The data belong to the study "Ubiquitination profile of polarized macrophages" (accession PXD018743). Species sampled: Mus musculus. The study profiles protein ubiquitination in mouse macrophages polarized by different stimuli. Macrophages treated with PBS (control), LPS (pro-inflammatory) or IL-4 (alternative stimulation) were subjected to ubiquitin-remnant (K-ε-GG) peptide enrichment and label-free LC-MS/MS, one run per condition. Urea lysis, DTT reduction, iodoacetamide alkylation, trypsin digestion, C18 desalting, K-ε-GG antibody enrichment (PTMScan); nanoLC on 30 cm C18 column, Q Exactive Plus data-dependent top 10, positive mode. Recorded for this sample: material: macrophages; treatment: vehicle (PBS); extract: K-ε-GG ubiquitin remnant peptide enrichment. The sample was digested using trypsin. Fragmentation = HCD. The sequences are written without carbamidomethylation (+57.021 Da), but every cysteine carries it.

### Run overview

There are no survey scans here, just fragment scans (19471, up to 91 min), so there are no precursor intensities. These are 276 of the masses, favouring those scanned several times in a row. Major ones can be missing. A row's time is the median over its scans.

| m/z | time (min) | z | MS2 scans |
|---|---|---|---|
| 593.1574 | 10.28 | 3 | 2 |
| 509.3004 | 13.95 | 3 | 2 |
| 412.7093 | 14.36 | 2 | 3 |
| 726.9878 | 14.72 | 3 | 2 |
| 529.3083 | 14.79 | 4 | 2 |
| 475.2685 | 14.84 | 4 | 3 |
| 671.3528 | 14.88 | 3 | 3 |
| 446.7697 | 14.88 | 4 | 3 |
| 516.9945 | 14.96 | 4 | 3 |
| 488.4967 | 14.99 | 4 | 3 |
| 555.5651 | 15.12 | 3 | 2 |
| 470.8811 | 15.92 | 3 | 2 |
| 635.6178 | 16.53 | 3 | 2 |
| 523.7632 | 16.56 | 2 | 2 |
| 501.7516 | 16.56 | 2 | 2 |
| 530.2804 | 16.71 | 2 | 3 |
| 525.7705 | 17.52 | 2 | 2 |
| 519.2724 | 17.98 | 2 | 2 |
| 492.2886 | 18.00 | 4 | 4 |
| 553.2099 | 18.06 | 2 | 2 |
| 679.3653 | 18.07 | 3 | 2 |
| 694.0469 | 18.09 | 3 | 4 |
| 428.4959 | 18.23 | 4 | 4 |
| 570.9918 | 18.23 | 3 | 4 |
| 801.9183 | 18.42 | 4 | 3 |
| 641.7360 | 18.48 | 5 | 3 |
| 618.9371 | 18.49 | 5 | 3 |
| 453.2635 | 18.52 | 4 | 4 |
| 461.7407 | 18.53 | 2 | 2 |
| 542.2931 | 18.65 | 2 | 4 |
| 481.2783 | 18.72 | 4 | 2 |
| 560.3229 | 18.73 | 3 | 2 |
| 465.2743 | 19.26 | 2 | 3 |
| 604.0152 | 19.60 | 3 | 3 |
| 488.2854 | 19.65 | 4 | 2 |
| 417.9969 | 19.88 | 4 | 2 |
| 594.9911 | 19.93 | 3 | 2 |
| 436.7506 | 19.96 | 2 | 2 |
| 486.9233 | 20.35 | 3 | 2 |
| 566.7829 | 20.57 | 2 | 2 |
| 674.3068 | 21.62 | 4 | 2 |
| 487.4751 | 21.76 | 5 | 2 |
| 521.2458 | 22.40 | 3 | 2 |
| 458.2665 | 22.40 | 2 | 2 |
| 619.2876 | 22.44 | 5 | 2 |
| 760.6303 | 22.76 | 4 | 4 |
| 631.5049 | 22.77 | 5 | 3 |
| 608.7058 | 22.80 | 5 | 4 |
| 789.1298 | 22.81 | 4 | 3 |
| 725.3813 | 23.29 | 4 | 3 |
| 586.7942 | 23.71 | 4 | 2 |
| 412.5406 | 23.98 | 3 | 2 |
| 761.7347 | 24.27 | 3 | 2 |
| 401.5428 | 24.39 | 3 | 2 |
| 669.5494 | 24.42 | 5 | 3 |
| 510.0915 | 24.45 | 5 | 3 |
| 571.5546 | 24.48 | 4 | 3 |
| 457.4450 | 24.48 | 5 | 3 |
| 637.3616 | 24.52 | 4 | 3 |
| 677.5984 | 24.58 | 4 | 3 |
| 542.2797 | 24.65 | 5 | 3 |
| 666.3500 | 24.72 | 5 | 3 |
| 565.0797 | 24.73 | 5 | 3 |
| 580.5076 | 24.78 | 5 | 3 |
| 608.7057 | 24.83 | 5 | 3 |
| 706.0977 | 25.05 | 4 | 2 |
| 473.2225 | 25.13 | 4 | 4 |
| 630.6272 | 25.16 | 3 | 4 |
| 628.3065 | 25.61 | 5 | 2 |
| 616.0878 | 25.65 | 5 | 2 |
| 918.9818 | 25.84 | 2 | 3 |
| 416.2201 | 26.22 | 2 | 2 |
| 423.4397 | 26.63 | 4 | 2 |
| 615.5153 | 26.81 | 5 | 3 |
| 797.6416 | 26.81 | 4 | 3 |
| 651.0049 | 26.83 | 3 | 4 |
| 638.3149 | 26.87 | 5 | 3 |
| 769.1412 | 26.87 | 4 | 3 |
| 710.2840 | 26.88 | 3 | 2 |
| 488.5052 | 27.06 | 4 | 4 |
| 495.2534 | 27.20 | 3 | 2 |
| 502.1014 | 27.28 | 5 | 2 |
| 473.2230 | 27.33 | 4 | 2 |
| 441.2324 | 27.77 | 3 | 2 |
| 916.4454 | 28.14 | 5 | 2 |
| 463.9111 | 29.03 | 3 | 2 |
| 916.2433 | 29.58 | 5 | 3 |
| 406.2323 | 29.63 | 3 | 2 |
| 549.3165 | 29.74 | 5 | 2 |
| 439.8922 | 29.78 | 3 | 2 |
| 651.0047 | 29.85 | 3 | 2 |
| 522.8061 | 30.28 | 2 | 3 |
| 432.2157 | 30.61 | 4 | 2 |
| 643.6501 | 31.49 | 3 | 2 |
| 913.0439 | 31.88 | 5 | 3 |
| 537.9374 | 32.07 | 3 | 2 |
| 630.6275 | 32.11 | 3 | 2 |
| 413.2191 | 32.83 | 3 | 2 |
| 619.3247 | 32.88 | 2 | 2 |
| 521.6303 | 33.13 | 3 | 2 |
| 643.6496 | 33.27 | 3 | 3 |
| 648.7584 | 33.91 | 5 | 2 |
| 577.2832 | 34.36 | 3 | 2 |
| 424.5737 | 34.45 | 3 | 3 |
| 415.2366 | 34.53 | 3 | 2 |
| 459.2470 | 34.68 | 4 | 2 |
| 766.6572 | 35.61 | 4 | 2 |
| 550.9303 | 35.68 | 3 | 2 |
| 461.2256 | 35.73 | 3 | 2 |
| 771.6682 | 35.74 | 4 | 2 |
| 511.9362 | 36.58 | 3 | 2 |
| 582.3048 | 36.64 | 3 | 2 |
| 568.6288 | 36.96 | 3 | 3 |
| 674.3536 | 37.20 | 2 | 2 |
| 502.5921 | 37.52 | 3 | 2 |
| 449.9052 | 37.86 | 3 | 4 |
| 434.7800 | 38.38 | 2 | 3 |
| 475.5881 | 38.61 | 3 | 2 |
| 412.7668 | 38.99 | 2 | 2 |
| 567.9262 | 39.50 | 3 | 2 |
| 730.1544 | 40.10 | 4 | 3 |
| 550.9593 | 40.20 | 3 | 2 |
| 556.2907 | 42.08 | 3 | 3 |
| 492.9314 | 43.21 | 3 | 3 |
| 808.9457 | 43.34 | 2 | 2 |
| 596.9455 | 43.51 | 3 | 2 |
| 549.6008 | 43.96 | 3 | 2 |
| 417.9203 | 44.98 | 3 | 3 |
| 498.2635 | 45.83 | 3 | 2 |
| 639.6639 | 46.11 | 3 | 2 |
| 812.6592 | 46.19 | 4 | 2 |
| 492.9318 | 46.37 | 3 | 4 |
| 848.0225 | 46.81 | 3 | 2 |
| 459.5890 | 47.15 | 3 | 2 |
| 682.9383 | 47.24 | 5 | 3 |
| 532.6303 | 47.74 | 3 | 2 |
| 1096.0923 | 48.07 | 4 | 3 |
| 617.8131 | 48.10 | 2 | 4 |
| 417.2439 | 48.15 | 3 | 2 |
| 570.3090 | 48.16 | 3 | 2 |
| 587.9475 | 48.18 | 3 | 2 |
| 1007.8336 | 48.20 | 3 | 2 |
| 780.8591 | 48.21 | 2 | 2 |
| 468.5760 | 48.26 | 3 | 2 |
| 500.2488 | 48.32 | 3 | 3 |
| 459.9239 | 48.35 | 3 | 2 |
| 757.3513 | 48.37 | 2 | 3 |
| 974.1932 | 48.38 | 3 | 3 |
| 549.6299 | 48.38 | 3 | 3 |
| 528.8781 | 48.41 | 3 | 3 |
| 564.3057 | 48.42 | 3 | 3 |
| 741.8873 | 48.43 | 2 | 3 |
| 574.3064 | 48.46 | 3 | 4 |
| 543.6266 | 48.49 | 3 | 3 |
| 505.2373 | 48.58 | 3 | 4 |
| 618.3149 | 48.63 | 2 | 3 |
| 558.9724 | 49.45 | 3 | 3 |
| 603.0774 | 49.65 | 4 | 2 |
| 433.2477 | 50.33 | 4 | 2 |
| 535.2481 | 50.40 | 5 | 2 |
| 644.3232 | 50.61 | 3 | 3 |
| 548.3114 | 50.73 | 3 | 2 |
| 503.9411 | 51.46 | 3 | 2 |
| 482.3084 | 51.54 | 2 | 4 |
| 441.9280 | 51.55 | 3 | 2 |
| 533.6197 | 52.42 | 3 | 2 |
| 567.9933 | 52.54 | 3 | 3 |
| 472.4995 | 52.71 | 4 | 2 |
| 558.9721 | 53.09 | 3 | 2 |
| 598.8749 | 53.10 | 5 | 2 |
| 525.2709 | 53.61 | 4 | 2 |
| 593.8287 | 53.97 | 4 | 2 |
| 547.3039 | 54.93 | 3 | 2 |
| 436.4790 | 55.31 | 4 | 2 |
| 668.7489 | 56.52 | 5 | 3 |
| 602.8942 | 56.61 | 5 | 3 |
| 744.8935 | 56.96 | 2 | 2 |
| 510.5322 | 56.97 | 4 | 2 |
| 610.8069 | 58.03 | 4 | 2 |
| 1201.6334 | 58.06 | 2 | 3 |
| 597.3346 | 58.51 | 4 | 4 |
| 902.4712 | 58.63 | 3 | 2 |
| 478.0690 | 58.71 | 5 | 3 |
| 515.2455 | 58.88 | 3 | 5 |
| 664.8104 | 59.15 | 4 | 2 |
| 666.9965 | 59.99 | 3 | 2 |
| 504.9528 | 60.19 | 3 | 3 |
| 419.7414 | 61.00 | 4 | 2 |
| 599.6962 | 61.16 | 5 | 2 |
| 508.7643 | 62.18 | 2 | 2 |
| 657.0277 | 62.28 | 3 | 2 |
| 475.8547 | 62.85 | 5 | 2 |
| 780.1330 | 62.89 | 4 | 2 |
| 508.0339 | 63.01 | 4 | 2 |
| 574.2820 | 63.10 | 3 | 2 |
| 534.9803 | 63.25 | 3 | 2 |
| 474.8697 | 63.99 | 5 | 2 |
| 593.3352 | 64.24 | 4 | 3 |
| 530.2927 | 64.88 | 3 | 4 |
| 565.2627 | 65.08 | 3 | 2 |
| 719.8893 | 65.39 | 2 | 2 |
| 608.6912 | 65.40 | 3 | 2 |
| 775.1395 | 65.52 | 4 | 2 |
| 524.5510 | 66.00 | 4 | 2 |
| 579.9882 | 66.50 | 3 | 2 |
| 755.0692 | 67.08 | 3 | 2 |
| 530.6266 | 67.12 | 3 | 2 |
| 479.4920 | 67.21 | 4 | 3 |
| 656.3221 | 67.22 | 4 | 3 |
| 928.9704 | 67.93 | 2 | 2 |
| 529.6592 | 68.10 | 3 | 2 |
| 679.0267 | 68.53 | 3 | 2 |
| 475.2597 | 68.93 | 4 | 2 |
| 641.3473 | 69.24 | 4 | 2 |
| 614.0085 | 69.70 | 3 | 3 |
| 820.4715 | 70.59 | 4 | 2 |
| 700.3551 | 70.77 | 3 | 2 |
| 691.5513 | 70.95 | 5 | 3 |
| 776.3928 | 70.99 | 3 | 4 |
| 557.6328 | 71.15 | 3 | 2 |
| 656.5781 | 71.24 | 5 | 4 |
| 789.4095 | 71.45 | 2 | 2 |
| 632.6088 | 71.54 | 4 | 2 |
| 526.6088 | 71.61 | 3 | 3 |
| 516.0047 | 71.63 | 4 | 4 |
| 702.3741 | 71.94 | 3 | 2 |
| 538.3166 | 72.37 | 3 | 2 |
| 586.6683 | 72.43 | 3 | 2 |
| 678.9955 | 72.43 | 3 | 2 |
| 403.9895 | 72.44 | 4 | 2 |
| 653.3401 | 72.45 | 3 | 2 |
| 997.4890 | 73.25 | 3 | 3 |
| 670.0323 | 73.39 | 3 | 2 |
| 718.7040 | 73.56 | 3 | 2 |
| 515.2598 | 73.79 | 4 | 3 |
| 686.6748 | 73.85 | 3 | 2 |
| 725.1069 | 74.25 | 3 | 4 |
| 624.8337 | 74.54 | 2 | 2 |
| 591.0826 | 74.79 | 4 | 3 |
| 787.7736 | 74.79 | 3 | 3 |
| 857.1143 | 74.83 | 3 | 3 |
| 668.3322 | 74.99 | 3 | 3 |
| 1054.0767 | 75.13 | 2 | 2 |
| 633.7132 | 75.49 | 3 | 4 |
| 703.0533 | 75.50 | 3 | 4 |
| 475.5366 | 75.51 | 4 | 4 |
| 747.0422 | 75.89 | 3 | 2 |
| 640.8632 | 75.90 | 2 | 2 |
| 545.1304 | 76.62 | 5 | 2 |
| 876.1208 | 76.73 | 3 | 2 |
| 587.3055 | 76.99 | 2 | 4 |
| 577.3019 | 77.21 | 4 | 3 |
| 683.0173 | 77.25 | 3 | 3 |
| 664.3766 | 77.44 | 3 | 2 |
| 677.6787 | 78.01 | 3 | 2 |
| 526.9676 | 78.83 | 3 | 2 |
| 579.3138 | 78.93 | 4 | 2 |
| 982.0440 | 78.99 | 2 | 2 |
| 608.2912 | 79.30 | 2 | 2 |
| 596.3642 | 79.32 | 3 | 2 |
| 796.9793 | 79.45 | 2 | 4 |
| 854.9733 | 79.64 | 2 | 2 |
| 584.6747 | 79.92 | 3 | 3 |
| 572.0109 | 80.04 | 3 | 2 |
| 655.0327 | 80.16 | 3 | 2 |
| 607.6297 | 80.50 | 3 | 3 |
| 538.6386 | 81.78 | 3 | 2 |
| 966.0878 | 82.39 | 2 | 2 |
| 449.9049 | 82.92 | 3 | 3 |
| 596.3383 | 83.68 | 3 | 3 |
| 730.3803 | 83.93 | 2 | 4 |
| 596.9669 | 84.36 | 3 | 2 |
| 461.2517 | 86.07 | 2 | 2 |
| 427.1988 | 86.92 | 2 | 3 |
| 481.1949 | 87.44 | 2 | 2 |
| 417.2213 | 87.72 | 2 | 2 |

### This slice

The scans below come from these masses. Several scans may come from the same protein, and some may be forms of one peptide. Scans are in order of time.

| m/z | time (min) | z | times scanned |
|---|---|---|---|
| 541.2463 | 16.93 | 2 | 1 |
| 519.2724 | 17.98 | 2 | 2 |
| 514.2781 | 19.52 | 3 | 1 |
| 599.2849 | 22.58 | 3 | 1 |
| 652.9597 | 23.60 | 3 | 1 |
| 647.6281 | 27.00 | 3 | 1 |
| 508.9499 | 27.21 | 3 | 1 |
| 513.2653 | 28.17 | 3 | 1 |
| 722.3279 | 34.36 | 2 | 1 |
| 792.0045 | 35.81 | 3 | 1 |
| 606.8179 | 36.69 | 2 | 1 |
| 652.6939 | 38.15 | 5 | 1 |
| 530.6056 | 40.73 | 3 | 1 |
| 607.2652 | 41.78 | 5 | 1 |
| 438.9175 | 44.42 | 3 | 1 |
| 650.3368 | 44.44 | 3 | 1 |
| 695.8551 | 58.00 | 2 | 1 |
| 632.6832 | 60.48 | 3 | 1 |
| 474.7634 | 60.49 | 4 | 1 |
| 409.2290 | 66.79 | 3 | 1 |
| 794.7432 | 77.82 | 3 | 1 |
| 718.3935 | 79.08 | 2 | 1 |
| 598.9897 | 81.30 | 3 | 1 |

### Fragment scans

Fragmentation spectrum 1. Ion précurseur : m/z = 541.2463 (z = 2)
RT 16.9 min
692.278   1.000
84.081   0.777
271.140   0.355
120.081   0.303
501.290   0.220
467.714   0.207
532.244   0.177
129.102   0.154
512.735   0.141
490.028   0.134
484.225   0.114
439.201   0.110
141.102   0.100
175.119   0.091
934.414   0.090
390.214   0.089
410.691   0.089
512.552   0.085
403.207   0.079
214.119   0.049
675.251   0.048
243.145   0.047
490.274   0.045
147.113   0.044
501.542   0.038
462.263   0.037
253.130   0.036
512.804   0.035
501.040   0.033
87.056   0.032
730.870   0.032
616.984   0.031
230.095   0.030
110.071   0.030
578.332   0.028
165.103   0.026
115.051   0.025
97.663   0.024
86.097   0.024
Marked peaks:
87.06: imm(N)
120.08: imm(F)
175.12: y1
390.21: b2
403.21: y3
467.71: y6^2+
532.24: y4
675.25: y5-17
692.28: y5
934.41: y6
Peptide matches:
- FK(gg)CENNR | high
Protein: Prolow-density lipoprotein receptor-related protein 1 (Lrp1, Q91ZX7)

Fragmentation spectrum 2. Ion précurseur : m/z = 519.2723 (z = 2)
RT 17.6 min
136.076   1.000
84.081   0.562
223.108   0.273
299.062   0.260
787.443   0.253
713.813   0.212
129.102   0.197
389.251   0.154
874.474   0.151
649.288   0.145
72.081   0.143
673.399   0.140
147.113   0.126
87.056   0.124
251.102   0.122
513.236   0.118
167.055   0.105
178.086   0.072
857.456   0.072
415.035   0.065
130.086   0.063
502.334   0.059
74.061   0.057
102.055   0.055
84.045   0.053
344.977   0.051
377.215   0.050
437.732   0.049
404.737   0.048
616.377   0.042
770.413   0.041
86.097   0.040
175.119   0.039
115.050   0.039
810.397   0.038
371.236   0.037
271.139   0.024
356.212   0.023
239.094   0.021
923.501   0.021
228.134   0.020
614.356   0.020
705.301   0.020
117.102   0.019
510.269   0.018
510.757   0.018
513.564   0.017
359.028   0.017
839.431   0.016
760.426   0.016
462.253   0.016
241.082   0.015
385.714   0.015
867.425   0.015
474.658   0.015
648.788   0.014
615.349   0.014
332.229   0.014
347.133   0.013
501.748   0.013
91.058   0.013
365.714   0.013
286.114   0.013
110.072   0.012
Marked peaks:
84.08: imm(K-17)
86.10: imm(L/I)
87.06: imm(N)
129.10: y1-18
130.09: y1-17
136.08: imm(Y)
147.11: y1
223.11: a2
228.13: internal-NI
251.10: b2
286.11: internal-NGN
347.13: b3-18
385.71: y6-17^2+
389.25: y2
502.33: y3
510.27: p-18^2+
510.76: p-17^2+
616.38: y4
649.29: b6
673.40: y5
770.41: y6-17
787.44: y6
874.47: y7
Peptide matches:
- YSNGNIK(gg)K | high
Protein: Glucocorticoid receptor (Nr3c1, P06537)

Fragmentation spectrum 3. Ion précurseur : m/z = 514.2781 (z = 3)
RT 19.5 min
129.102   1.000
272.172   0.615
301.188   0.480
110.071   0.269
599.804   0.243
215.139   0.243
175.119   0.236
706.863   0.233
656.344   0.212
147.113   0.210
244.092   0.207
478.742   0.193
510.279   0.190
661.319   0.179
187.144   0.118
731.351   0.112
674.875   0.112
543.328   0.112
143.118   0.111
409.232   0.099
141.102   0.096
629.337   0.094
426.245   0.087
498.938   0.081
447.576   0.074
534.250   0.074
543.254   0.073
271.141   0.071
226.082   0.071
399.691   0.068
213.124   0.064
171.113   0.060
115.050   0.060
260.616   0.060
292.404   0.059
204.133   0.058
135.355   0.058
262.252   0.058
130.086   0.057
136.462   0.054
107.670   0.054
Marked peaks:
110.07: imm(H)
175.12: y1
213.12: b2-17
272.17: y2
409.23: y3
478.74: y7^2+
510.28: y4
534.25: y8-18^2+
543.25: y8^2+
599.80: y9^2+
656.34: y10^2+
674.88: y11-64^2+
706.86: y11^2+
Peptide matches:
- KTLIEGK(gg)M(ox)THPR | high
Protein: Prolow-density lipoprotein receptor-related protein 1 (Lrp1, Q91ZX7)

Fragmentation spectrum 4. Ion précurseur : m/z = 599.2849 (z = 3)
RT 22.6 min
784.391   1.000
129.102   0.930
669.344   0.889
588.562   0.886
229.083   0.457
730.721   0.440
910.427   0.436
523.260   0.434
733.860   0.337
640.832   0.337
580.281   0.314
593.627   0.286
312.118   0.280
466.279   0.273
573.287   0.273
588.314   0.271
Marked peaks:
229.08: b2
312.12: b3-18
466.28: y3
523.26: y12^3+
640.83: y9^2+
669.34: y10^2+
733.86: y11^2+
784.39: y12^2+
910.43: y7
Peptide matches:
- (ac)-GETEGK(gg)KEEADYKR | medium
- (ac)-GETEGKK(gg)EEADYKR | very low
Protein: Dynein axonemal light chain 4 (Dnal4, Q9DCM4)

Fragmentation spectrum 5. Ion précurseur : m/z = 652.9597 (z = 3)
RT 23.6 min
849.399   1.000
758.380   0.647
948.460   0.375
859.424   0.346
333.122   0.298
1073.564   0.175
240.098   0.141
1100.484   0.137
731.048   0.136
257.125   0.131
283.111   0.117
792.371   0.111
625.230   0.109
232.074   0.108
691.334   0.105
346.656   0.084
Marked peaks:
257.13: internal-QQ
283.11: a2
625.23: b5
691.33: y4
792.37: y5
849.40: y6
948.46: y7
Peptide matches:
- M(ox)YDAQQQQVGTNK(gg)CR | fairly high
Protein: Prolow-density lipoprotein receptor-related protein 1 (Lrp1, Q91ZX7)

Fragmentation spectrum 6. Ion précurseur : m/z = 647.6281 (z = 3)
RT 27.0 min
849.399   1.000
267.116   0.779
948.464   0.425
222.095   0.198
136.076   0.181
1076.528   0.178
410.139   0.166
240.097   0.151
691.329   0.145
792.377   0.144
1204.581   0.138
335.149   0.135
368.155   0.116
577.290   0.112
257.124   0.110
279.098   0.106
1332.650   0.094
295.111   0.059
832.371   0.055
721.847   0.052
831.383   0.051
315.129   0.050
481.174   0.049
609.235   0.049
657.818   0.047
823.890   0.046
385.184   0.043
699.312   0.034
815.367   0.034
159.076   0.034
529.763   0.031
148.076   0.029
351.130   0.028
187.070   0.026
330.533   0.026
Relative to scan 5, the neutral mass is about 15.99 Da lighter. Recurring here: that scan's y4, y5, y6 and y7. Shifted by that mass: scan 5's b5 to 609.24.
Marked peaks:
136.08: imm(Y)
159.08: internal-GT
187.07: internal-DA
257.12: internal-QQ
267.12: a2
279.10: internal-YD
295.11: b2
315.13: internal-DAQ
335.15: y2
385.18: internal-QQQ
410.14: b3
481.17: b4
529.76: y8-18^2+
577.29: y3
609.24: b5
657.82: y10-18^2+
691.33: y4
721.85: y11-18^2+
792.38: y5
815.37: y13-17^2+
823.89: y13^2+
831.38: y6-18
832.37: y6-17
849.40: y6
948.46: y7
1076.53: y8
1204.58: y9
1332.65: y10
Peptide matches:
- MYDAQQQQVGTNK(gg)CR | high
Protein: Prolow-density lipoprotein receptor-related protein 1 (Lrp1, Q91ZX7)

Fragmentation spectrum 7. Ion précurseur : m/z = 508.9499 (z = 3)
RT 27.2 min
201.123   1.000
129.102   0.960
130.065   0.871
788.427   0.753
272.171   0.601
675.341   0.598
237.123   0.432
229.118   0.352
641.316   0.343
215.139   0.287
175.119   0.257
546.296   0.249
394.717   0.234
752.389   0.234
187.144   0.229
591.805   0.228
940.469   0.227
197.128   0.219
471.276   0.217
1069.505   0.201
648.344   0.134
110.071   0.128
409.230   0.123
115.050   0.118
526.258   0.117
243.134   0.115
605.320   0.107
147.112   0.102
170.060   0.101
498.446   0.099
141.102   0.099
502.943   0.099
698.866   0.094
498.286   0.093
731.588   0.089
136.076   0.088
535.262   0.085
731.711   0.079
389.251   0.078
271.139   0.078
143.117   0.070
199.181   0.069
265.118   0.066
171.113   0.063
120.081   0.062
Relative to scan 3, the neutral mass is about 15.98 Da lighter. The peaks in common include scan 3's y1, y2 and y3. Moved by the same mass, divided by the ion's charge: that scan's y8^2+ to 535.26, y9^2+ to 591.81, y10^2+ to 648.34, y11^2+ to 698.87.
Marked peaks:
110.07: imm(H)
175.12: y1
272.17: y2
409.23: y3
502.94: p-18^3+
526.26: y8-18^2+
535.26: y8^2+
591.81: y9^2+
641.32: y5
648.34: y10^2+
698.87: y11^2+
940.47: y7
1069.51: y8
Peptide matches:
- KTLIEGK(gg)MTHPR | high
Protein: Prolow-density lipoprotein receptor-related protein 1 (Lrp1, Q91ZX7)

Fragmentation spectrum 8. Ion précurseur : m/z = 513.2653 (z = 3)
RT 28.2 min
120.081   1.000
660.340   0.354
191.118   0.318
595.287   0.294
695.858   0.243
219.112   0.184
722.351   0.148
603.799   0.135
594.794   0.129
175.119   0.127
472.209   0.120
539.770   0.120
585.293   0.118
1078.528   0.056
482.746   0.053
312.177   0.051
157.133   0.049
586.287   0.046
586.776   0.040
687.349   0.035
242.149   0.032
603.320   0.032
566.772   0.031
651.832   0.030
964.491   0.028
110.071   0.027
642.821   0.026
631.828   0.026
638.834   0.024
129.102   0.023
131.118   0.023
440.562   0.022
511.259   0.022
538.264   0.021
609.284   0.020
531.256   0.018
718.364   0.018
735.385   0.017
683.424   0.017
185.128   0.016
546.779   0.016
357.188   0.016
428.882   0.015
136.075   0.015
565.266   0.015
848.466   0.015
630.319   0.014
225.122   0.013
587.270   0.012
Marked peaks:
110.07: imm(H)
120.08: imm(F)
157.13: internal-AI-28
175.12: y1
185.13: internal-AI
191.12: a2
219.11: b2
242.15: internal-IQ
312.18: y2
357.19: internal-NK(gg)
440.56: y9^3+
472.21: y3
482.75: y6^2+
531.26: y7-17^2+
539.77: y7^2+
585.29: y4
595.29: y8-17^2+
603.80: y8^2+
651.83: y9-17^2+
660.34: y9^2+
687.35: y10-17^2+
695.86: y10^2+
722.35: y5
964.49: y6
1078.53: y7
Peptide matches:
- FAIQNK(gg)HLCHR | high
Protein: Cyclic AMP-dependent transcription factor ATF-3 (Atf3, Q60765)

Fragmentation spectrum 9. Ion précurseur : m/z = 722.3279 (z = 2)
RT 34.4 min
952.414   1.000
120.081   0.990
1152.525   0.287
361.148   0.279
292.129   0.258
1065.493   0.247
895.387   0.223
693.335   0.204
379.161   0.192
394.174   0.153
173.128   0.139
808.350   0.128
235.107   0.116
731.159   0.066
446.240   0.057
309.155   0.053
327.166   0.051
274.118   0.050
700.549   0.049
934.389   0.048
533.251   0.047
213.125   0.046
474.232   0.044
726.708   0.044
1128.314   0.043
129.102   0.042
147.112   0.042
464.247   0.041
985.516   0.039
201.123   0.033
Marked peaks:
120.08: imm(F)
129.10: y1-18
147.11: y1
173.13: internal-SL-28
201.12: internal-SL
235.11: internal-FS
274.12: b3-18
292.13: b3
361.15: b4-18
379.16: b4
394.17: y3
474.23: b5-18
533.25: y9^2+
693.34: y5
808.35: b9
895.39: y7
952.41: y8
1065.49: y9
1152.53: y10
Peptide matches:
- SGFSLGSDGK(gg)SCK | high
Protein: Prolow-density lipoprotein receptor-related protein 1 (Lrp1, Q91ZX7)

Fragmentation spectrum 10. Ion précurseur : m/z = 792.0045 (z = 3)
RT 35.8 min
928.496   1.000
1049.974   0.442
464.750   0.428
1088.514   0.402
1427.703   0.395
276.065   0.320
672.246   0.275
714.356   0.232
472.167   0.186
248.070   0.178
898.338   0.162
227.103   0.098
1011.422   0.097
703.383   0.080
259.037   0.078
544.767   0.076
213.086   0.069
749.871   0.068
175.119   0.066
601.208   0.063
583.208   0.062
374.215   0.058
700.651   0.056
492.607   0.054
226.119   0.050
Marked peaks:
175.12: y1
213.09: internal-PD
226.12: internal-PQ
227.10: internal-PE
248.07: a2
276.07: b2
374.22: y3
464.75: y7^2+
472.17: internal-PDGSD
544.77: y8^2+
601.21: internal-PDGSDE
703.38: y5
714.36: y11^2+
749.87: y12^2+
928.50: y7
1049.97: y18^2+
1088.51: y8
1427.70: y11
Peptide matches:
- DCPDGSDEAPEICPQSK(gg)AQR | fairly high
Protein: Prolow-density lipoprotein receptor-related protein 1 (Lrp1, Q91ZX7)

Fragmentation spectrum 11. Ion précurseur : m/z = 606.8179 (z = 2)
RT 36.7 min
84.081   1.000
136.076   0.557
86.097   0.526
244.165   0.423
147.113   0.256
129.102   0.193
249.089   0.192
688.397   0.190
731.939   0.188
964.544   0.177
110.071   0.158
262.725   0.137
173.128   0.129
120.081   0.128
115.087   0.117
Marked peaks:
84.08: imm(K-17)
86.10: imm(L/I)
129.10: y1-18
136.08: imm(Y)
147.11: y1
249.09: b2
688.40: y5
964.54: y7
Peptide matches:
- M(ox)TYIK(gg)ELGK | fairly high
Protein: Glucocorticoid receptor (Nr3c1, P06537)

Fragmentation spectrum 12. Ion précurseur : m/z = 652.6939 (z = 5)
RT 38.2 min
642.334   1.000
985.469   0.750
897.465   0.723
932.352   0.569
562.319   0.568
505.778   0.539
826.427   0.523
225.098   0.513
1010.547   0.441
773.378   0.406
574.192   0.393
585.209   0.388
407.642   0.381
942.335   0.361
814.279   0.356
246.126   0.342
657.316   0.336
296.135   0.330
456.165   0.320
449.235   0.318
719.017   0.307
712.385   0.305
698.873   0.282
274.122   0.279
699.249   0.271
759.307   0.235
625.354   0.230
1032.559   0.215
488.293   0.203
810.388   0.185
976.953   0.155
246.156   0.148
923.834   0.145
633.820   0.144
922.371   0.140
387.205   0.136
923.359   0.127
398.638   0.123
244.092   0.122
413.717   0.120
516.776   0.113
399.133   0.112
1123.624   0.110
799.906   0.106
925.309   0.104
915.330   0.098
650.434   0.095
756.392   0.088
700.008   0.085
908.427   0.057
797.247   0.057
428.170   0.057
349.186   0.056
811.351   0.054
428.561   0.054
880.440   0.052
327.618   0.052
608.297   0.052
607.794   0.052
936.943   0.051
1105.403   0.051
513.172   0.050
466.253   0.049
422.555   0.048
Marked peaks:
225.10: b2
244.09: internal-EN
246.13: internal-IC-28
246.16: y2
274.12: internal-IC
296.14: b3
349.19: internal-YGK
387.21: internal-ICL
398.64: b7-18^2+
399.13: b7-17^2+
407.64: b7^2+
413.72: y6^2+
428.17: a4
428.56: y10^3+
449.24: y7^2+
456.17: b4
466.25: y11^3+
488.29: y3
505.78: y8^2+
562.32: y9^2+
574.19: internal-PGGCSD
585.21: b5
625.35: y4
633.82: y10-17^2+
642.33: y10^2+
657.32: y17^3+
698.87: y11^2+
699.25: b6
700.01: y18^3+
712.39: y5
719.02: y19^3+
756.39: y12^2+
773.38: y20^3+
797.25: b7-17
799.91: y13^2+
814.28: b7
826.43: y6
880.44: y7-17
897.47: y7
908.43: y15^2+
923.83: b17-17^2+
925.31: b8-17
932.35: b17^2+
936.94: y16^2+
942.34: b8
976.95: y17-17^2+
985.47: y17^2+
1010.55: y8
1105.40: b9
1123.62: y9
Peptide matches:
- SHACENDQYGKPGGCSDICLLANSHK(gg)AR | high
Protein: Prolow-density lipoprotein receptor-related protein 1 (Lrp1, Q91ZX7)

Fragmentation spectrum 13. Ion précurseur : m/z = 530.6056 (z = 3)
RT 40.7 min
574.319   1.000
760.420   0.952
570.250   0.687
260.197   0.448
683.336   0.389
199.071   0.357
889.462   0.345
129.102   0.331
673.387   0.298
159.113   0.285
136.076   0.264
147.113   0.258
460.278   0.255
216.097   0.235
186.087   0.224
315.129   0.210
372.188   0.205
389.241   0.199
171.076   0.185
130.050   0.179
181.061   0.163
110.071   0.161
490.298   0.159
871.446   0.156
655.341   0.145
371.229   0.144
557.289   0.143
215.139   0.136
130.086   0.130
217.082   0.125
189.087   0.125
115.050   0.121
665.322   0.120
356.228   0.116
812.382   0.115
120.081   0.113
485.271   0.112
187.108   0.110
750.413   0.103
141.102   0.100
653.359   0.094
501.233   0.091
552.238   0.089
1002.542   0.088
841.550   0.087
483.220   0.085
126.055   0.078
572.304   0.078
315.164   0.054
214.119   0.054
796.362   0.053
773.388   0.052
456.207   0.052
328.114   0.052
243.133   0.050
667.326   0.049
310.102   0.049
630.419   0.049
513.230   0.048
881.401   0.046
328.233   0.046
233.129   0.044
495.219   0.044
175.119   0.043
Marked peaks:
129.10: y1-18
130.09: y1-17
147.11: y1
159.11: internal-SV-28
186.09: internal-NA
187.11: internal-SV
189.09: a2
199.07: b2-18
214.12: internal-VN
215.14: internal-LE-28
217.08: b2
243.13: internal-LE
260.20: y2
315.13: internal-NAE
328.11: b3-18
328.23: internal-K(gg)L-28
356.23: internal-K(gg)L
371.23: y3-18
372.19: internal-EK(gg)
389.24: y3
460.28: y4
485.27: internal-EK(gg)L
557.29: y5-17
570.25: b4-18
572.30: internal-SEK(gg)L
574.32: y5
673.39: y6
683.34: b5-18
760.42: y7
812.38: b6-18
871.45: y8-18
889.46: y8
1002.54: y9
Peptide matches:
- ESEK(gg)LESVNAELK | high
Protein: Cyclic AMP-dependent transcription factor ATF-3 (Atf3, Q60765)

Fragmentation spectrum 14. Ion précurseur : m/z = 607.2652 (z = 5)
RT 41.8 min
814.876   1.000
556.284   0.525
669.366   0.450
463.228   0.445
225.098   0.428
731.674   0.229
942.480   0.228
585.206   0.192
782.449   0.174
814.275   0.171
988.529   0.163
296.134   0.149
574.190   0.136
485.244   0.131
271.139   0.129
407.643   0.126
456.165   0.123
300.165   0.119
Relative to scan 12, this peptide measures about 227.14 Da lighter. Recurring here: scan 12's b2, b3, b4, b5, b7 and b7^2+. Shifted by that mass: scan 12's y5 to 485.24 (y4 here).
Marked peaks:
225.10: b2
296.13: b3
300.17: internal-GK(gg)
407.64: b7^2+
456.17: b4
463.23: y8-17^2+
485.24: y4
556.28: y5
574.19: internal-PGGCSD
585.21: b5
669.37: y6
782.45: y7
814.28: b7
814.88: y15^2+
942.48: y8
Peptide matches:
- SHACENDQYGK(gg)PGGCSDICLLANSHK | fairly high
Protein: Prolow-density lipoprotein receptor-related protein 1 (Lrp1, Q91ZX7)

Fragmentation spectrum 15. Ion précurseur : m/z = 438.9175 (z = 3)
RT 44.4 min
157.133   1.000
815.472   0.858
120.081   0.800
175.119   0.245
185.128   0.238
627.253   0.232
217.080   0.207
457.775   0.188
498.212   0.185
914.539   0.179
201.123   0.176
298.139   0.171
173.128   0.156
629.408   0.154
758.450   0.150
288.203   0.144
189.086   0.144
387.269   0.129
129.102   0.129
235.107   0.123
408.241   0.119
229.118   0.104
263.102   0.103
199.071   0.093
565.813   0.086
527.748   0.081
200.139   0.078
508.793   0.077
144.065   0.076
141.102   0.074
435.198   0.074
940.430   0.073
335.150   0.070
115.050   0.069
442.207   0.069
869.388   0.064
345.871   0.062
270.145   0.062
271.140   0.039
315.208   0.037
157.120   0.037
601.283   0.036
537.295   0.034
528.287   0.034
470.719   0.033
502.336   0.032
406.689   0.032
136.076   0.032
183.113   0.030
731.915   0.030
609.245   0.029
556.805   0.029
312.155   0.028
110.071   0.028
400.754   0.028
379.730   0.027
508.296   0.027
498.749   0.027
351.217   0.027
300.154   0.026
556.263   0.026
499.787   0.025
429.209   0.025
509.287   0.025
Marked peaks:
157.13: a2
173.13: internal-TV-28
175.12: y1
183.11: internal-TV-18
185.13: b2
189.09: internal-DT-28
199.07: internal-DT-18
201.12: internal-TV
217.08: internal-DT
229.12: internal-LD
288.20: y2
300.15: b3
315.21: y4^2+
379.73: y5^2+
387.27: y3
408.24: y6^2+
429.21: internal-GEK(gg)
457.78: y7^2+
499.79: y8-17^2+
508.30: y8^2+
556.81: y9-18^2+
565.81: y9^2+
629.41: y4
758.45: y5
815.47: y6
914.54: y7
Peptide matches:
- ALDTVGEK(gg)VLR | high
Protein: Protein UXT (Uxt, Q9WTZ0)

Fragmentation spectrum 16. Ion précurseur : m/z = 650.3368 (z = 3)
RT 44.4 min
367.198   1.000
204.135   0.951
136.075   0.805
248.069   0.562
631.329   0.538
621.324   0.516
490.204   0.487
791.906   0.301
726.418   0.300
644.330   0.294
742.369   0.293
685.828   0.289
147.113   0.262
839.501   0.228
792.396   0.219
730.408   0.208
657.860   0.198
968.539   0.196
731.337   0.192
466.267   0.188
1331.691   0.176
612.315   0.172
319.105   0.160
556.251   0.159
Marked peaks:
136.08: imm(Y)
147.11: y1
204.14: y2
248.07: b2
367.20: y3
466.27: y4
490.20: b3
621.32: y14^3+
644.33: p-18^3+
685.83: b10^2+
726.42: y6
730.41: y12^2+
742.37: b11^2+
791.91: b12^2+
839.50: y7
968.54: y8
1331.69: y11
Peptide matches:
- SCK(gg)KPEHELFLVYGK | fairly high
Protein: Prolow-density lipoprotein receptor-related protein 1 (Lrp1, Q91ZX7)

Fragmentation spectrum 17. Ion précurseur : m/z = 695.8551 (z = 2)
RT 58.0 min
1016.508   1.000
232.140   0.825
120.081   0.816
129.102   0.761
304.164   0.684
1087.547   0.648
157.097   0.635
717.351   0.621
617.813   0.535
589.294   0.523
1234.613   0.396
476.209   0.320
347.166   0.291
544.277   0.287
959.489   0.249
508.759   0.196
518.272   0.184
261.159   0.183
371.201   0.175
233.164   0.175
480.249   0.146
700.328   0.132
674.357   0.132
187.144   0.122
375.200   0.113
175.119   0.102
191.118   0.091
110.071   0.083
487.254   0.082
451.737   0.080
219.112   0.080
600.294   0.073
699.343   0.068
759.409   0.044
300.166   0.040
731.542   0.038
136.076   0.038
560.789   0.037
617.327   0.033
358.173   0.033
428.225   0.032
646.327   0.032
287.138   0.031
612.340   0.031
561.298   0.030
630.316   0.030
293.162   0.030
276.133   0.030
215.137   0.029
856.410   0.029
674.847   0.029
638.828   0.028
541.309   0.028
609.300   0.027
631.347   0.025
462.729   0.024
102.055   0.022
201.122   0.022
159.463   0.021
Marked peaks: none
Peptide matches: unidentified

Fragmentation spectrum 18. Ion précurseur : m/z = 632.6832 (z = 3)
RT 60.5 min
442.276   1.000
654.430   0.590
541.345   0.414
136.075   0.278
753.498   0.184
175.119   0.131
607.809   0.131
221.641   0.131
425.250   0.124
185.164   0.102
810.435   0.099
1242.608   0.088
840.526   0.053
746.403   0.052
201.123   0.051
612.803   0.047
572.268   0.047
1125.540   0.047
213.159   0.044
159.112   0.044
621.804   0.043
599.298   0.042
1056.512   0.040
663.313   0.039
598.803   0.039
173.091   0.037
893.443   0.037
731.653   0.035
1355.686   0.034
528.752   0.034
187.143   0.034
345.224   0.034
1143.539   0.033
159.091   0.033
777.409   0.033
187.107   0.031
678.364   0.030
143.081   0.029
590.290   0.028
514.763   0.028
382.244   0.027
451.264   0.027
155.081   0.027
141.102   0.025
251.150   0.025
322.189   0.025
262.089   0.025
Marked peaks:
136.08: imm(Y)
155.08: internal-PG
159.11: internal-SV-28
175.12: y1
185.16: internal-VL-28
187.11: internal-SV
201.12: a2
213.16: internal-VL
221.64: y4^2+
251.15: internal-LH
345.22: y3
425.25: y4-17
442.28: y4
528.75: b8^2+
541.35: y5
572.27: b9^2+
612.80: b10-18^2+
621.80: b10^2+
654.43: y6
753.50: y7
840.53: y8
893.44: b7
1056.51: b8
1125.54: b9-18
1143.54: b9
1242.61: b10
1355.69: b11
Peptide matches:
- IDLHK(gg)GDYSVLVPGLR | high
Protein: Prolow-density lipoprotein receptor-related protein 1 (Lrp1, Q91ZX7)

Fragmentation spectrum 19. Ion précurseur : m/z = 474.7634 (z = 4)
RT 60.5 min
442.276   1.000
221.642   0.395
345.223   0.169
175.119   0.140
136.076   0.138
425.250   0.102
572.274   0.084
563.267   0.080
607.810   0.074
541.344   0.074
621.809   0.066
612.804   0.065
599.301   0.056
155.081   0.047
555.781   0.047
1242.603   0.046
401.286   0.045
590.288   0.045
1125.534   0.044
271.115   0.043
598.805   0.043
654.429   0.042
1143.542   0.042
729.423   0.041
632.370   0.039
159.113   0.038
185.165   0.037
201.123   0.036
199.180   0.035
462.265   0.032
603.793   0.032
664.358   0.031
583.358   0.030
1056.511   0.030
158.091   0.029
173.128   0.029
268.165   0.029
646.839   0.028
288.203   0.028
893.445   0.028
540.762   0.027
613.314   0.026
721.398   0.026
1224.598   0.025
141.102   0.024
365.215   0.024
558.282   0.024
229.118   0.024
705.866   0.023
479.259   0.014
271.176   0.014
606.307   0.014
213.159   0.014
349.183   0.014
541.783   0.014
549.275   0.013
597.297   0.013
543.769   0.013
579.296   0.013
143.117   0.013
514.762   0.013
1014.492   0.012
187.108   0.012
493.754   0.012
The same neutral mass as scan 18, in a different charge state and at about the same time. Recurring here: scan 18's b10, b10^2+, y1, y3, y4, y4^2+, y5 and y6.
Marked peaks:
136.08: imm(Y)
155.08: internal-PG
158.09: y1-17
159.11: internal-SV-28
175.12: y1
185.17: internal-VL-28
187.11: internal-SV
201.12: a2
213.16: internal-VL
221.64: y4^2+
229.12: b2
268.17: internal-PGL
271.18: y5^2+
288.20: y2
345.22: y3
425.25: y4-17
442.28: y4
479.26: b4
541.34: y5
563.27: b9-18^2+
572.27: b9^2+
612.80: b10-18^2+
621.81: b10^2+
654.43: y6
721.40: b5
893.45: b7
1056.51: b8
1125.53: b9-18
1143.54: b9
1224.60: b10-18
1242.60: b10
Peptide matches:
- IDLHK(gg)GDYSVLVPGLR | high
Protein: Prolow-density lipoprotein receptor-related protein 1 (Lrp1, Q91ZX7)

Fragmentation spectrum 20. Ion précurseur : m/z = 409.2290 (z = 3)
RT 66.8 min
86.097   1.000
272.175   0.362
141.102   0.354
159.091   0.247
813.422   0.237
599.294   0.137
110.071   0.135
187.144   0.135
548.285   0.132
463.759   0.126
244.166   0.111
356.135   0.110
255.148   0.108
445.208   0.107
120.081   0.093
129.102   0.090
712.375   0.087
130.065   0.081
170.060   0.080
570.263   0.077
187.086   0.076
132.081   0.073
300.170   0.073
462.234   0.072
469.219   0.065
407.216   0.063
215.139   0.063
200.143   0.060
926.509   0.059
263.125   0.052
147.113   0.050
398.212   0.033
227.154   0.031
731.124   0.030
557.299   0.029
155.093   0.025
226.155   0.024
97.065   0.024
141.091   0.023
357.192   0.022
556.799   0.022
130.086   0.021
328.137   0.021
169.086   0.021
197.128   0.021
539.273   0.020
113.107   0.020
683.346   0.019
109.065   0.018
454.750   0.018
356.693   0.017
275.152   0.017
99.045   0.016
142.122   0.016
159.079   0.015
Marked peaks:
86.10: imm(L/I)
110.07: imm(H)
129.10: y1-18
130.09: y1-17
147.11: y1
159.09: imm(W)
187.14: internal-LT-28
197.13: internal-LT-18
215.14: internal-LT
226.16: y2-18
244.17: y2
272.18: a2
300.17: b2
356.14: internal-HW(diox)
356.69: y5^2+
398.21: y6-18^2+
407.22: y6^2+
445.21: y3-17
454.75: y7-18^2+
462.23: y3
463.76: y7^2+
469.22: internal-LHW(diox)
548.29: y8-17^2+
556.80: y8^2+
557.30: y8^2+ iso1
570.26: internal-TLHW(diox)
599.29: y4
712.38: y5
813.42: y6
926.51: y7
Peptide matches:
- LWLTLHW(diox)PK | fairly high
Protein: Gem-associated protein 5 (Gemin5, Q8BX17)

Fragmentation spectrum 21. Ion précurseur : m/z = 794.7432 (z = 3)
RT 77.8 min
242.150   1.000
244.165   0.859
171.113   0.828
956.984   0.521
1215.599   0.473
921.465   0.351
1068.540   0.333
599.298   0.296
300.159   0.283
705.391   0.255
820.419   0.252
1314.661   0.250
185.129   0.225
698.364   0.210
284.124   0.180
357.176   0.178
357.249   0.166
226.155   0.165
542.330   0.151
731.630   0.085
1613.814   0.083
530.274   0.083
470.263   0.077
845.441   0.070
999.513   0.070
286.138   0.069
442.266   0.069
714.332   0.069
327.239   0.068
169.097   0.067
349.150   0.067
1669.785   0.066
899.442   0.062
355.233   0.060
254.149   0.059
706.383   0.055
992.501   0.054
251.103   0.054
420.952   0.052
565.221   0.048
Marked peaks:
169.10: internal-PA
171.11: b2
185.13: internal-IA
226.16: y2-18
242.15: b3
244.17: y2
284.12: internal-DPA
327.24: a4
349.15: internal-YGQ
355.23: b4
357.25: y3
442.27: a5
470.26: b5
530.27: internal-MGK(gg)V
542.33: y5
599.30: y10-18^2+
698.36: internal-PAMGK(gg)V
705.39: y6
820.42: y7
921.47: y8
956.98: y16^2+
1068.54: b10
1215.60: y10
Peptide matches:
- GIALDPAMGK(gg)VFFTDYGQIPK | high
Protein: Prolow-density lipoprotein receptor-related protein 1 (Lrp1, Q91ZX7)

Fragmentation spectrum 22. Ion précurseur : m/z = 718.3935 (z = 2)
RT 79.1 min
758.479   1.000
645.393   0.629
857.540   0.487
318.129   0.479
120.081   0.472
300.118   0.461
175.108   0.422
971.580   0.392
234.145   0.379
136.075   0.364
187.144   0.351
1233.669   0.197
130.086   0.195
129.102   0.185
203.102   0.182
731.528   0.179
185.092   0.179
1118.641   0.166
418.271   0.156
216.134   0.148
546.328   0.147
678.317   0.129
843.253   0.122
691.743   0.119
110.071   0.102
Marked peaks:
120.08: imm(F)
129.10: y1-18
130.09: y1-17
175.11: a2
185.09: b2-18
203.10: b2
216.13: y2-18
234.15: y2
300.12: b3-18
318.13: b3
418.27: y4
546.33: y5
645.39: y6
678.32: b6
758.48: y7
857.54: y8
971.58: y9
1118.64: y10
1233.67: y11
Peptide matches:
- TTDFNVIVQALSK | high
Protein: Lupus La protein homolog (Ssb, P32067)

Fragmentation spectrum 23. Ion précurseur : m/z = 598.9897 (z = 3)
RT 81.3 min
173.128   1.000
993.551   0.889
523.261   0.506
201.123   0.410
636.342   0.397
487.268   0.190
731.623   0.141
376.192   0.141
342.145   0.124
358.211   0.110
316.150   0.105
Marked peaks:
173.13: a2
201.12: b2
316.15: b3
358.21: internal-PFI
376.19: y3
487.27: internal-PFK(gg)
523.26: y4
636.34: y5
993.55: y8
Peptide matches:
- SLDPFK(gg)PFIIFSNR | fairly high
Protein: Prolow-density lipoprotein receptor-related protein 1 (Lrp1, Q91ZX7)

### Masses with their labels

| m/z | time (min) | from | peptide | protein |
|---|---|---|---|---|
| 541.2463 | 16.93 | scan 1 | FK(gg)CENNR | Lrp1 |
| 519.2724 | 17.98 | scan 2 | YSNGNIK(gg)K | Nr3c1 |
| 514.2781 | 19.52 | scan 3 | KTLIEGK(gg)M(ox)THPR | Lrp1 |
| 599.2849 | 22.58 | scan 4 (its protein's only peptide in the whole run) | (ac)-GETEGK(gg)KEEADYKR (site uncertain) | Dnal4 (rests on one peptide) |
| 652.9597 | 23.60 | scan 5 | M(ox)YDAQQQQVGTNK(gg)CR | Lrp1 |
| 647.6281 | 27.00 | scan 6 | MYDAQQQQVGTNK(gg)CR | Lrp1 |
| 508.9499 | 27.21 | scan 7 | KTLIEGK(gg)MTHPR | Lrp1 |
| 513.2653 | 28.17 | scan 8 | FAIQNK(gg)HLCHR | Atf3 |
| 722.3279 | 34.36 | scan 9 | SGFSLGSDGK(gg)SCK | Lrp1 |
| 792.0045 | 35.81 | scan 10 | DCPDGSDEAPEICPQSK(gg)AQR | Lrp1 |
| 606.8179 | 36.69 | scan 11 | M(ox)TYIK(gg)ELGK | Nr3c1 |
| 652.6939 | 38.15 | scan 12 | SHACENDQYGKPGGCSDICLLANSHK(gg)AR | Lrp1 |
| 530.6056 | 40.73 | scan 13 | ESEK(gg)LESVNAELK | Atf3 |
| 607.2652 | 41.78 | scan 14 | SHACENDQYGK(gg)PGGCSDICLLANSHK | Lrp1 |
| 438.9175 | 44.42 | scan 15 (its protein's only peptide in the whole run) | ALDTVGEK(gg)VLR | Uxt (rests on one peptide) |
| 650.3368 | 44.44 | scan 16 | SCK(gg)KPEHELFLVYGK | Lrp1 |
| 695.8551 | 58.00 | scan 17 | unknown | - |
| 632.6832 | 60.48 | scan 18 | IDLHK(gg)GDYSVLVPGLR | Lrp1 |
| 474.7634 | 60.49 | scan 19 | IDLHK(gg)GDYSVLVPGLR | Lrp1 |
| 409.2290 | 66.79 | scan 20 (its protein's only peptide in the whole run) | LWLTLHW(diox)PK | Gemin5 (rests on one peptide) |
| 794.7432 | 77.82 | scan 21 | GIALDPAMGK(gg)VFFTDYGQIPK | Lrp1 |
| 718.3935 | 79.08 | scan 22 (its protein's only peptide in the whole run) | TTDFNVIVQALSK | Ssb (rests on one peptide) |
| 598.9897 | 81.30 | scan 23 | SLDPFK(gg)PFIIFSNR | Lrp1 |

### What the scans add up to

- Scans 1, 3, 5, 6, 7, 9, 10, 12, 14, 16, 18, 19, 21 and 23: 11 peptides of Prolow-density lipoprotein receptor-related protein 1 (Lrp1, Q91ZX7). These scans cover residues 53-72, 328-348, 476-503, 509-533, 641-652, 795-809, 901-907, 1264-1277 and 1283-1298 of its 4545 residues.
- Scans 2 and 11: 2 peptides of Glucocorticoid receptor (Nr3c1, P06537). These scans cover residues 706-714 and 779-786 of its 792 residues.
- Scans 8 and 13: 2 peptides of Cyclic AMP-dependent transcription factor ATF-3 (Atf3, Q60765). These scans cover residues 47-57 and 117-129 of its 181 residues.